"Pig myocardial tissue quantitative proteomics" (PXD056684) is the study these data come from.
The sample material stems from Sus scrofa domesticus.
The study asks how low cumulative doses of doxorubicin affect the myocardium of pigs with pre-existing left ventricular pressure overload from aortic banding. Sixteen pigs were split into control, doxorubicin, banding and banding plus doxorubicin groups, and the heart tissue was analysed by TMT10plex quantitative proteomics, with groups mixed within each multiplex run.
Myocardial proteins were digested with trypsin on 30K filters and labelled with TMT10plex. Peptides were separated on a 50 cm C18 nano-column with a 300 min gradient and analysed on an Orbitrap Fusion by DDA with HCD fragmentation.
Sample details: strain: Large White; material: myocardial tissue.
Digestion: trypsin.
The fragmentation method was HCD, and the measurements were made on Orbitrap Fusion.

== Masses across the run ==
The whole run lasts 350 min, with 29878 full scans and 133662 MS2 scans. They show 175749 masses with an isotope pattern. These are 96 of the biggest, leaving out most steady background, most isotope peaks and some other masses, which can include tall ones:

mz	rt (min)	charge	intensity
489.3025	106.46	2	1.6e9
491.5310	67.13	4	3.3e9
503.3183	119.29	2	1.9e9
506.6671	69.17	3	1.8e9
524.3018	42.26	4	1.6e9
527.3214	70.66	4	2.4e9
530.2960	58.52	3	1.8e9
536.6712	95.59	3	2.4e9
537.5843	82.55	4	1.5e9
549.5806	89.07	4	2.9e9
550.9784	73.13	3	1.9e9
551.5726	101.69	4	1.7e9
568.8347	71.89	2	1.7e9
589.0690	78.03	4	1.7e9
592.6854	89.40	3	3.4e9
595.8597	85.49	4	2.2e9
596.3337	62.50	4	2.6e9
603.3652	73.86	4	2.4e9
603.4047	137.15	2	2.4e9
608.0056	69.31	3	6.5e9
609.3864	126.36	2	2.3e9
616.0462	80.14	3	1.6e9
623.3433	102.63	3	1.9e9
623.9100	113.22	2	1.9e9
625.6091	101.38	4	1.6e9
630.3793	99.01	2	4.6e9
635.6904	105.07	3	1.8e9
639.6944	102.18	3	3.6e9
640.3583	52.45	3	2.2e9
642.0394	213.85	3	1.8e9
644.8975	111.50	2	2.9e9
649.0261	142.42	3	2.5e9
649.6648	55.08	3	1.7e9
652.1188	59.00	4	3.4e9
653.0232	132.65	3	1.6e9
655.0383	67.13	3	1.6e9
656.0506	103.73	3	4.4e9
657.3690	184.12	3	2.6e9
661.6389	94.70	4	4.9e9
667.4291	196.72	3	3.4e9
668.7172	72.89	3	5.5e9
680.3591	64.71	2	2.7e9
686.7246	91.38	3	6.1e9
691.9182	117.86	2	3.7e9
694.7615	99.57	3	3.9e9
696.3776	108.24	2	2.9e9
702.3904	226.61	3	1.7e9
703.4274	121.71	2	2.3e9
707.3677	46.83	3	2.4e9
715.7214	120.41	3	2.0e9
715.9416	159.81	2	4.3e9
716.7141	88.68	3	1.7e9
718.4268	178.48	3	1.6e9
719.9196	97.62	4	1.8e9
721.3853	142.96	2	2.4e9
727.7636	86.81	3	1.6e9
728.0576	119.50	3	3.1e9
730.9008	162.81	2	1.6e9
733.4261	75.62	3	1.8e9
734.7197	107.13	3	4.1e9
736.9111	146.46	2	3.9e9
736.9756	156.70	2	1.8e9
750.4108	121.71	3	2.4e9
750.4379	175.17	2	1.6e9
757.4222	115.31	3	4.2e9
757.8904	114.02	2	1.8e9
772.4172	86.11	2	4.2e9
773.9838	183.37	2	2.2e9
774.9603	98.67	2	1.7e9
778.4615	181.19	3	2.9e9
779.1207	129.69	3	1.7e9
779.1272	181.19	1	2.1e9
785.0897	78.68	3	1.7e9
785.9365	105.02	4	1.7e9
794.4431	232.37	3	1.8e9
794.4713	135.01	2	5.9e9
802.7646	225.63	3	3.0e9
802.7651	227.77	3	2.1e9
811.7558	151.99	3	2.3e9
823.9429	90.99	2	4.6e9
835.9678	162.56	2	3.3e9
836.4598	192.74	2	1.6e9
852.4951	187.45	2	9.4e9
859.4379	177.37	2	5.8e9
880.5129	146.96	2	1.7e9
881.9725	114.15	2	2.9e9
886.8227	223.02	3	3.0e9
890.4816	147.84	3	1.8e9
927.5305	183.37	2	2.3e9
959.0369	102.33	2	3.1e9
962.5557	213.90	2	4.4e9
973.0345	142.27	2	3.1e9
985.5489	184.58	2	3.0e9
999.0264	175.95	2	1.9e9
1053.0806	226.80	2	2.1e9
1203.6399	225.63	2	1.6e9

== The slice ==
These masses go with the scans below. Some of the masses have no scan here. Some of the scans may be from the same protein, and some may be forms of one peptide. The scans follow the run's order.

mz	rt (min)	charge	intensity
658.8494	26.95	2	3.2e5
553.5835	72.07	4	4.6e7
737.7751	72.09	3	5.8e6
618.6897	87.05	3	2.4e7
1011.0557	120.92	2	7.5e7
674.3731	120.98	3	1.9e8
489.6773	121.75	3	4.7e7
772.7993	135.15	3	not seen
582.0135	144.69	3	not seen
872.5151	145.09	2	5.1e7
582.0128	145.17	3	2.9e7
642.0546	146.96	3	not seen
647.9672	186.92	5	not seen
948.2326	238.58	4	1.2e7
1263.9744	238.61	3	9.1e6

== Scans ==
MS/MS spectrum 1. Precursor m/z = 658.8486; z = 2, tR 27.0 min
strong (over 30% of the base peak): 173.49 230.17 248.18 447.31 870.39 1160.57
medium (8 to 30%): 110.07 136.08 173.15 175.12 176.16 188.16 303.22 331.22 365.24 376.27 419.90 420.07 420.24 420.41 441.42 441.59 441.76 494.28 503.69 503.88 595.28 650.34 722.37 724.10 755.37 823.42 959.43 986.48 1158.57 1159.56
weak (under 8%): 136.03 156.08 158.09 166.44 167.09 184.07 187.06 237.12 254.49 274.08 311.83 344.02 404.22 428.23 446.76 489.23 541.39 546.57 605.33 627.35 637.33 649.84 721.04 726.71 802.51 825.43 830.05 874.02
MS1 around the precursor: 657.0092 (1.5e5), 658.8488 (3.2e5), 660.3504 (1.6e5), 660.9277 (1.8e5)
Top hit: (tmt)-TYTC(cam)DAK(tmt) 99%
Protein: Titin (A0A8D1CN76)
Annotated peaks: cleaved tag = 230.17; y2+ = 447.31; b5+ = 870.39; immonium Y = 136.08; b1+ = 331.22; y6+ = 986.48; y1+ = 376.27; b2+ = 494.28; y5+ = 823.42; y4+ = 722.37; a1+ = 303.22; prec-NH3++ = 650.34; b4+ = 755.37; prec-H2O++ = 649.84

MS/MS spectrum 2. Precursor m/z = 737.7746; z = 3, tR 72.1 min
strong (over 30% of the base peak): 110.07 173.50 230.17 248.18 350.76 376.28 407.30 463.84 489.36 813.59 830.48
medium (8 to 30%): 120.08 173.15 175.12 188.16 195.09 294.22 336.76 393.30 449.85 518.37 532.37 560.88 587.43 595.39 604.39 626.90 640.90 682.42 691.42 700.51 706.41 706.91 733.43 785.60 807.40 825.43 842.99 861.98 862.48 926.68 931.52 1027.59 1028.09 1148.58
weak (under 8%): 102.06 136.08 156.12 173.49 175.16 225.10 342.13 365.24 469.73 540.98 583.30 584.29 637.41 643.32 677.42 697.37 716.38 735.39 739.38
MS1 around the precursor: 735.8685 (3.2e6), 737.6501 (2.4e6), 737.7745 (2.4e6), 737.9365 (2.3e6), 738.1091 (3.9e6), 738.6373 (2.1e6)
Top hit: (tmt)-K(tmt)LIIHGC(cam)TPEDIK(tmt) 99%
Protein: Titin (A0A8D1CN76)
Annotated peaks: cleaved tag = 230.17; b3++ = 407.30; y5+ = 830.48; y2+ = 489.36; y1+ = 376.28; immonium H = 110.07; b4++ = 463.84; b3+ = 813.59; b2++ = 350.76; b5++ = 532.37; b6++ = 560.88; b2+ = 700.51; b4+ = 926.68; b1+ = 587.43; y8+ = 1148.58; b7++ = 640.90; y3+ = 604.39; b11++ iso1 = 862.48; y4+ = 733.43; y6+ = 931.52; b1++ = 294.22; b8++ = 691.42; b11++ = 861.98; int. HG = 195.09; a3+ = 785.60; b8-H2O++ = 682.42; int. PED = 342.13; y9++ = 643.32; immonium E = 102.06

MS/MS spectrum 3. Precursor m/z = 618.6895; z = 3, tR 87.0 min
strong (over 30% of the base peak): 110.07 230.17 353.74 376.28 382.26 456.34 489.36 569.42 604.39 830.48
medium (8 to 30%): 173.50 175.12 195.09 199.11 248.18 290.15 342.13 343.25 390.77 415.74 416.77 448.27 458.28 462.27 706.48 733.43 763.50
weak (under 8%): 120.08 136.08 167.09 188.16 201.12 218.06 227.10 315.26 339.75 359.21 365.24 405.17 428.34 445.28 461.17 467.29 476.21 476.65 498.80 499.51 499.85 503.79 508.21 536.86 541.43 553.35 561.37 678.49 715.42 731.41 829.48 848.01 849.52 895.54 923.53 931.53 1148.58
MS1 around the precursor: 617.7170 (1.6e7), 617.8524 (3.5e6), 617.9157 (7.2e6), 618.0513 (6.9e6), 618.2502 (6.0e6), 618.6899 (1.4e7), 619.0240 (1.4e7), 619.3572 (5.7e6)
Against scan 2, this peptide measures about 357.26 Da lighter. The peaks in common include that scan's y1+, y2+, y3+, y4+, y5+, y6+ and y8+. Shifted by that mass, divided by the ion's charge: that scan's b2+ to 343.25 (b1+ here), b3+ to 456.34 (b2+ here), b4+ to 569.42 (b3+ here), b5++ to 353.74 (b4++ here), b6++ to 382.26 (b5++ here).
Top hit: (tmt)-LIIHGC(cam)TPEDIK(tmt) 99%
Protein: Titin (A0A8D1CN76)
Annotated peaks: b3+ = 569.42; immonium H = 110.07; b2+ = 456.34; y5+ = 830.48; cleaved tag = 230.17; y2+ = 489.36; y1+ = 376.28; b4++ = 353.74; b5++ = 382.26; y3+ = 604.39; b1+ = 343.25; y4+ = 733.43; b4+ = 706.48; b6++ = 462.27; int. PED = 342.13; int. TP = 199.11; y5++ = 415.74; int. HG = 195.09; b5+ = 763.50; a3+ = 541.43; a2+ = 428.34; int. PE = 227.10; y6+ = 931.53; b7-H2O++ = 503.79; a4+ = 678.49; a1+ = 315.26; y4-H2O+ = 715.42; b6+ = 923.53; a6+ = 895.54; int. HG-CO = 167.09; y8+ = 1148.58; int. GC(cam) = 218.06

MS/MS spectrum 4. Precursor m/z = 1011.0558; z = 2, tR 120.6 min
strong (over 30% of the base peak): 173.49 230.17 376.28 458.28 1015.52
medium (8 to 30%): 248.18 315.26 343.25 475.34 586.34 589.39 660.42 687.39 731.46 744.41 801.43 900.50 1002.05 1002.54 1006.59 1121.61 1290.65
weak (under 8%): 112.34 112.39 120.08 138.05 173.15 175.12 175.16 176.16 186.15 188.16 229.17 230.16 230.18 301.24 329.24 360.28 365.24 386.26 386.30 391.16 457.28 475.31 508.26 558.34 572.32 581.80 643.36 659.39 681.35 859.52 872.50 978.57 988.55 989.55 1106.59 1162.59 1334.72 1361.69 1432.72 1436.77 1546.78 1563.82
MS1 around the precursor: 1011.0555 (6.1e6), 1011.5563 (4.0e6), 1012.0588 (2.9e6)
Top hit: (tmt)-LDQTGGVDFQAANVK(tmt) 99%
Protein: Titin (A0A8D1CN76)
Annotated peaks: cleaved tag = 230.17; b2+ = 458.28; y1+ = 376.28; b8+ = 1015.52; prec-NH3++ = 1002.54; y3+ = 589.39; y7+ = 1006.59; y4+ = 660.42; y2+ = 475.34; b3+ = 586.34; b1+ = 343.25; y5+ = 731.46; b6+ = 801.43; b7+ = 900.50; a1+ = 315.26; b4+ = 687.39; prec-H2O++ = 1002.05; y8+ = 1121.61; b5+ = 744.41; b10+ = 1290.65; a7+ = 872.50; b9+ = 1162.59; a3+ = 558.34; y11+ = 1334.72; a4+ = 659.39; immonium F = 120.08; y7-NH3+ = 989.55; y6+ = 859.52; b11+ = 1361.69; b13+ = 1546.78; b12+ = 1432.72; int. DFQ = 391.16

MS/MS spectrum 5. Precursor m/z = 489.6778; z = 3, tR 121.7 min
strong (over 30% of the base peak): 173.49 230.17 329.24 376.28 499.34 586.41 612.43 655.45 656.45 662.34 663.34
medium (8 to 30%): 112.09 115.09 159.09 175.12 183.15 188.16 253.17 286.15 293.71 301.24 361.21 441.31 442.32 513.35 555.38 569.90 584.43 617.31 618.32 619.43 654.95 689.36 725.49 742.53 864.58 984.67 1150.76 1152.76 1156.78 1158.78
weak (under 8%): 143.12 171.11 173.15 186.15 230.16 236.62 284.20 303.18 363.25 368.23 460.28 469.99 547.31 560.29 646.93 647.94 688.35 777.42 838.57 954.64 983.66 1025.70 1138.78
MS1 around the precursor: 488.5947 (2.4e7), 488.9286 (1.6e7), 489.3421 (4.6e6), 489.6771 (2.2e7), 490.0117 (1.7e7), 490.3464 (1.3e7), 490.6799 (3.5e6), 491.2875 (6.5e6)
Top hit: (tmt)-VIGILRPLK(tmt) 99%
Protein: Titin (A0A8D1CN76)
Annotated peaks: cleaved tag = 230.17; y3+ = 586.41; b3+ = 499.34; y1+ = 376.28; b4+ = 612.43; b1+ = 329.24; a1+ = 301.24; y8++ = 569.90; b2+ = 442.32; b6++ = 441.31; a4+ = 584.43; immonium R-NH3 = 112.09; b6-NH3+ = 864.58; y7++ = 513.35; y3++ = 293.71; y5-NH3+ = 838.57; y4-NH3++ = 363.25; y7+ = 1025.70; int. IGI = 284.20; y8+ = 1138.78
Apparently also in the isolation window: (tmt)-MVSDIAGAWQR, 3+, precursor 488.26. Ions: y1+ = 175.12; y2+ = 303.18; b2+ = 460.28; b3+ = 547.31; y4+ = 560.29; y5+ = 617.31; b4+ = 662.34; y6+ = 688.35

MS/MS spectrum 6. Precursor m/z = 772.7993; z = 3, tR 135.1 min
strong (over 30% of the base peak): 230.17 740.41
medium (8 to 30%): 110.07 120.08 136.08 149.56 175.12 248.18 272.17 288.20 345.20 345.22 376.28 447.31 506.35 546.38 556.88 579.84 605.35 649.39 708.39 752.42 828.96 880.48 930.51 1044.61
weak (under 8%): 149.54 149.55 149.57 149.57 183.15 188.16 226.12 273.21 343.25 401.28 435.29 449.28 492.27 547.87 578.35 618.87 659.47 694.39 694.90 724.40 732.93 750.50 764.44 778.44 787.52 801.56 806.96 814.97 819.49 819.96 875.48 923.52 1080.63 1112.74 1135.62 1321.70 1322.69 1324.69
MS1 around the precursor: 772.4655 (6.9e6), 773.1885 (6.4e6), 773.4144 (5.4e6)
Top hit: (tmt)-DVK(tmt)LEDAGEIQLVAK(tmt) picked at isotope +1 99%
Protein: Titin (A0A8D1CN76)
Annotated peaks: cleaved tag = 230.17; y1+ = 376.28; y2+ = 447.31; b9++ = 708.39; b1+ = 345.20; b11++ = 828.96; b6++ = 579.84; y3+ = 546.38; y4+ = 659.47; b11-H2O++ = 819.96; y5+ = 787.52

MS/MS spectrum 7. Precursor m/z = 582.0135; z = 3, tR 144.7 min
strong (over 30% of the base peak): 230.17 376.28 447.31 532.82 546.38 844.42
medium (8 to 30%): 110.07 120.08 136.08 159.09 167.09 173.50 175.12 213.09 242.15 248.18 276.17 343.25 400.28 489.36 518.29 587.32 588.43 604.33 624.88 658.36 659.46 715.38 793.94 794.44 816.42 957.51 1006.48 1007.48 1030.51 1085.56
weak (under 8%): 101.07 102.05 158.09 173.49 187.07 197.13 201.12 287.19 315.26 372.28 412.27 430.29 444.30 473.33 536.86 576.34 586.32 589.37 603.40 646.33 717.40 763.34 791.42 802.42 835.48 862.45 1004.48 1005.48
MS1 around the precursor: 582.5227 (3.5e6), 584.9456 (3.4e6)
Top hit: (tmt)-LEDAGEIQLVAK(tmt) 99%
Protein: Titin (A0A8D1CN76)
Annotated peaks: b6+ = 844.42; y1+ = 376.28; cleaved tag = 230.17; y2+ = 447.31; y3+ = 546.38; b5+ = 715.38; b3+ = 587.32; b7+ = 957.51; y4+ = 659.46; b1+ = 343.25; b4+ = 658.36; b8+ = 1085.56; int. IQ = 242.15; y2-NH3+ = 430.29; immonium E = 102.05; a1+ = 315.26; int. DA = 187.07; prec-NH3+++ = 576.34; a2+ = 444.30; immonium Q = 101.07

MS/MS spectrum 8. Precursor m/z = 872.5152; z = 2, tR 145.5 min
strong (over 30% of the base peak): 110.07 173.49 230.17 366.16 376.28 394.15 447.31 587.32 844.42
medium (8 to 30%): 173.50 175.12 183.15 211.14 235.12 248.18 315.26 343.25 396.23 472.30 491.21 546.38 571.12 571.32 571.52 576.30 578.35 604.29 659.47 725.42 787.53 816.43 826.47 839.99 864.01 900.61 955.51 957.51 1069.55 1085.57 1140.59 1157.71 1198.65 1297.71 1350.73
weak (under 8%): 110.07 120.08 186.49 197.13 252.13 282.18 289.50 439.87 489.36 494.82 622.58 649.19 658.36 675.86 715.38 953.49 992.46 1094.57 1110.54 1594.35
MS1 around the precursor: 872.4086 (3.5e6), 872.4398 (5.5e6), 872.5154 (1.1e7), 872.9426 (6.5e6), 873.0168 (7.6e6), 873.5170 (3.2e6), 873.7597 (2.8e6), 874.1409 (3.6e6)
The same neutral mass as scan 7, at another charge. The peaks in common include scan 7's b5+, b6+, b7+, b8+, y1+, y2+, y3+ and y4+.
Top hit: (tmt)-LEDAGEIQLVAK(tmt) 99%
Protein: Titin (A0A8D1CN76)
Annotated peaks: cleaved tag = 230.17; y1+ = 376.28; y2+ = 447.31; b3+ = 587.32; b6+ = 844.42; b1+ = 343.25; y3+ = 546.38; b8+ = 1085.57; a1+ = 315.26; b7+ = 957.51; prec-NH3++ = 864.01; b2+ = 472.30; y5+ = 787.53; y9+ = 1157.71; y4+ = 659.47; a6+ = 816.43; y6+ = 900.61; b9+ = 1198.65; b10+ = 1297.71; b5+ = 715.38; b4+ = 658.36

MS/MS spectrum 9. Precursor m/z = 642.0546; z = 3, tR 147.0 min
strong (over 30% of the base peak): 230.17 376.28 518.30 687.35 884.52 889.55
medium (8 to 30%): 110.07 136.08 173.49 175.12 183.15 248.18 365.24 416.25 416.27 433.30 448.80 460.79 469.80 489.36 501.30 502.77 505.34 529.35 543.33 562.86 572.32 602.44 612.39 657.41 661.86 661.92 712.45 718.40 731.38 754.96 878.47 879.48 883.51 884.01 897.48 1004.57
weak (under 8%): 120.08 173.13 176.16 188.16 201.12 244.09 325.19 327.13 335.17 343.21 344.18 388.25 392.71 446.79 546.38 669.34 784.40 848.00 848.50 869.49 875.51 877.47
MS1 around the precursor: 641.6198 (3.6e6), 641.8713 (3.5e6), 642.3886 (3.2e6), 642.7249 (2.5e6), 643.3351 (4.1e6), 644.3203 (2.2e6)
Top hit: (tmt)-WFK(tmt)N(deam)GTEILK(tmt) 99%
Protein: Titin (A0A8D1CN76)
Annotated peaks: cleaved tag = 230.17; b4++ = 518.30; y1+ = 376.28; y6+ = 889.55; y2+ = 489.36; b7++ = 661.86; y7+ = 1004.57; b1+ = 416.25; y9++ = 754.96; y3+ = 602.44; b8++ = 718.40; b3++ = 460.79; immonium F = 120.08; a1+ = 388.25; int. TEI = 344.18

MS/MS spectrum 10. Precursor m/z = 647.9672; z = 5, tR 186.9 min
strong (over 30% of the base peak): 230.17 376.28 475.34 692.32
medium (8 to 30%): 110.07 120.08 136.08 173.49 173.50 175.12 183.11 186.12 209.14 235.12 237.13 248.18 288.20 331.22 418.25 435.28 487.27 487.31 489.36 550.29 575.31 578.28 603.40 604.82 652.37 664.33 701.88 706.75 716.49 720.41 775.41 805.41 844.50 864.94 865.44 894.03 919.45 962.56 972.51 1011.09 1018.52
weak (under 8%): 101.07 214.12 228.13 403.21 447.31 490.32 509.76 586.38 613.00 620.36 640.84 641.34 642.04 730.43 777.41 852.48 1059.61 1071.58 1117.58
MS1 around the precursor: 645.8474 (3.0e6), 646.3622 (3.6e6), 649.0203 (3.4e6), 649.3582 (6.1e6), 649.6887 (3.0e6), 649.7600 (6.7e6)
Top hit: (tmt)-TSC(cam)NLNVVPPHVEFLRPLTDLQVK(tmt) picked at isotope +1 99%
Protein: Titin (A0A8D1CN76)
Annotated peaks: y1+ = 376.28; b4+ = 692.32; cleaved tag = 230.17; y2+ = 475.34; immonium F = 120.08; b3+ = 578.28; y13++ = 894.03; immonium H = 110.07; b6+ = 919.45; b2+ = 418.25; y12++ = 844.50; int. PH = 235.12; int. NV-CO = 186.12; y15++ = 1011.09; y16+++ = 706.75; a4+ = 664.33; b5+ = 805.41; int. HV-CO = 209.14; y4+ = 716.49; y14++ = 962.56; b1+ = 331.22; b7+ = 1018.52; y3+ = 603.40; a3+ = 550.29; int. HV = 237.13; y14+++ = 642.04; a5+ = 777.41; y16++ = 1059.61; int. NV = 214.12; b8+ = 1117.58; immonium Q = 101.07; y3-NH3+ = 586.38; int. NL = 228.13

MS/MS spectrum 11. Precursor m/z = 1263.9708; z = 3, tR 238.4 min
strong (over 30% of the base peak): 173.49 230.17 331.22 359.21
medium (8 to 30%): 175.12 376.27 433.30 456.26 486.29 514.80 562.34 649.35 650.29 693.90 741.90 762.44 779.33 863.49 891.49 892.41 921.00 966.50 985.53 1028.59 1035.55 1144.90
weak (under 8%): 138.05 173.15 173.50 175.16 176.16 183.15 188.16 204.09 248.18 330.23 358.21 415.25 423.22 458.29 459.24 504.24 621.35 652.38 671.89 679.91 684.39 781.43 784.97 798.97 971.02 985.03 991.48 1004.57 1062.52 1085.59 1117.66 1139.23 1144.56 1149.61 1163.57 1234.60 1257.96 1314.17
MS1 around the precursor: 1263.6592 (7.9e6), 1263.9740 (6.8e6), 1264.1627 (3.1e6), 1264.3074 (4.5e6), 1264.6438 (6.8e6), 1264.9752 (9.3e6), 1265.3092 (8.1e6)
Top hit: (tmt)-EPPVEFTK(tmt)PLEDQTVEEEATAVLEC(cam)EVSR 99%
Protein: Titin (A0A8D1CN76)
Annotated peaks: b1+ = 359.21; cleaved tag = 230.17; a1+ = 331.22; b12++ = 921.00; b8++ = 693.90; y28+++ iso1 = 1144.90; b11++ = 863.49; b2+ = 456.26; y5+ = 650.29; b14++ = 1035.55; y7+ = 892.41; y1+ = 175.12; b13++ iso1 = 985.53; y6+ = 779.33; y9+ = 1062.52; b5+ = 781.43; y8+ = 991.48; b16++ = 1149.61; int. PPVE = 423.22; b10++ = 798.97; b13++ = 985.03; y11+ = 1234.60; prec-H2O+++ = 1257.96; b4+ = 652.38; y10+ = 1163.57; y28+++ = 1144.56; b19++ = 1314.17

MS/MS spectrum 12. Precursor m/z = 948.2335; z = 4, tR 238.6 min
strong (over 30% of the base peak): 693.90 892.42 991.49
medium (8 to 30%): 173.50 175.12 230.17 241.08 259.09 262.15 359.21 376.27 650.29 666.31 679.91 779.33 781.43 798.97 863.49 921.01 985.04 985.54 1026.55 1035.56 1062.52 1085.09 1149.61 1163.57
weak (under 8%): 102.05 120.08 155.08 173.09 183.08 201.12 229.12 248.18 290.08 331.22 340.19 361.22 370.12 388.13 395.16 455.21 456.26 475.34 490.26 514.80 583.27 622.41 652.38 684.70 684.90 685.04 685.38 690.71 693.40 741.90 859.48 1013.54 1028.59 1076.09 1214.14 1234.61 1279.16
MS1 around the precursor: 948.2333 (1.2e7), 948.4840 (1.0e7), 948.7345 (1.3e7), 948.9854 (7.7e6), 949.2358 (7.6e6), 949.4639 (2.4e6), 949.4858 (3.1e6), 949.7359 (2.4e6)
The same neutral mass as scan 11, at another charge and at about the same time. The peaks in common include scan 11's y1+, y5+, y6+, y7+, y8+, y9+, y10+ and y11+.
Top hit: (tmt)-EPPVEFTK(tmt)PLEDQTVEEEATAVLEC(cam)EVSR 99%
Protein: Titin (A0A8D1CN76)
Annotated peaks: b8++ = 693.90; y7+ = 892.42; y8+ = 991.49; y6+ = 779.33; b1+ = 359.21; b14++ = 1035.56; y5+ = 650.29; cleaved tag = 230.17; b12++ = 921.01; b13++ iso1 = 985.54; b14-H2O++ = 1026.55; y9+ = 1062.52; b13++ = 985.04; b11++ = 863.49; b15++ = 1085.09; y2+ = 262.15; y10+ = 1163.57; b5+ = 781.43; int. EE-H2O = 241.08; int. EE = 259.09; b16++ = 1149.61; y1+ = 175.12; b10++ = 798.97; y3+ = 361.22; b4+ = 652.38; a1+ = 331.22; immonium F = 120.08; y11+ = 1234.61; b2+ = 456.26; b8-H2O++ = 684.90; int. PLEDQ = 583.27; y4+ = 490.26; int. EC(cam) = 290.08; b15-H2O++ = 1076.09; immonium E = 102.05; b17++ = 1214.14; int. VE = 229.12; int. EEE = 388.13; b8-NH3++ = 685.38; int. TV = 201.12; int. AT-H2O = 155.08; int. EEE-H2O = 370.12; int. PLE = 340.19; int. AT = 173.09; int. PLED = 455.21

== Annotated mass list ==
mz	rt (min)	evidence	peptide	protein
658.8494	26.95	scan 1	(tmt)-TYTC(cam)DAK(tmt)	Titin (A0A8D1CN76)
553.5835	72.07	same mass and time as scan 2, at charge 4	(tmt)-K(tmt)LIIHGC(cam)TPEDIK(tmt)	Titin (A0A8D1CN76)
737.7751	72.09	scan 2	(tmt)-K(tmt)LIIHGC(cam)TPEDIK(tmt)	Titin (A0A8D1CN76)
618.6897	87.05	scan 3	(tmt)-LIIHGC(cam)TPEDIK(tmt)	Titin (A0A8D1CN76)
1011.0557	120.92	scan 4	(tmt)-LDQTGGVDFQAANVK(tmt)	Titin (A0A8D1CN76)
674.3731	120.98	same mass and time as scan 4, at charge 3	(tmt)-LDQTGGVDFQAANVK(tmt)	Titin (A0A8D1CN76)
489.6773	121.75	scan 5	(tmt)-VIGILRPLK(tmt)	Titin (A0A8D1CN76)
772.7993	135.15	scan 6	(tmt)-DVK(tmt)LEDAGEIQLVAK(tmt) picked at isotope +1	Titin (A0A8D1CN76)
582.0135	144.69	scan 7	(tmt)-LEDAGEIQLVAK(tmt)	Titin (A0A8D1CN76)
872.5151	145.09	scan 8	(tmt)-LEDAGEIQLVAK(tmt)	Titin (A0A8D1CN76)
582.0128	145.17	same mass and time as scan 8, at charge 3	(tmt)-LEDAGEIQLVAK(tmt)	Titin (A0A8D1CN76)
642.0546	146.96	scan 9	(tmt)-WFK(tmt)N(deam)GTEILK(tmt)	Titin (A0A8D1CN76)
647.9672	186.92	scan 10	(tmt)-TSC(cam)NLNVVPPHVEFLRPLTDLQVK(tmt) picked at isotope +1	Titin (A0A8D1CN76)
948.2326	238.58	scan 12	(tmt)-EPPVEFTK(tmt)PLEDQTVEEEATAVLEC(cam)EVSR	Titin (A0A8D1CN76)
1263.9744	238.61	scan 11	(tmt)-EPPVEFTK(tmt)PLEDQTVEEEATAVLEC(cam)EVSR	Titin (A0A8D1CN76)

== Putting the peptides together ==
- Scans 1, 2, 3, 4, 5, 6, 7, 8, 9, 10, 11 and 12: 10 peptides of Titin (A0A8D1CN76). These scans cover residues 5767-5781, 5792-5800, 5853-5867, 5879-5907, 5914-5923, 5937-5956 and 5960-5983 of its 27023 residues.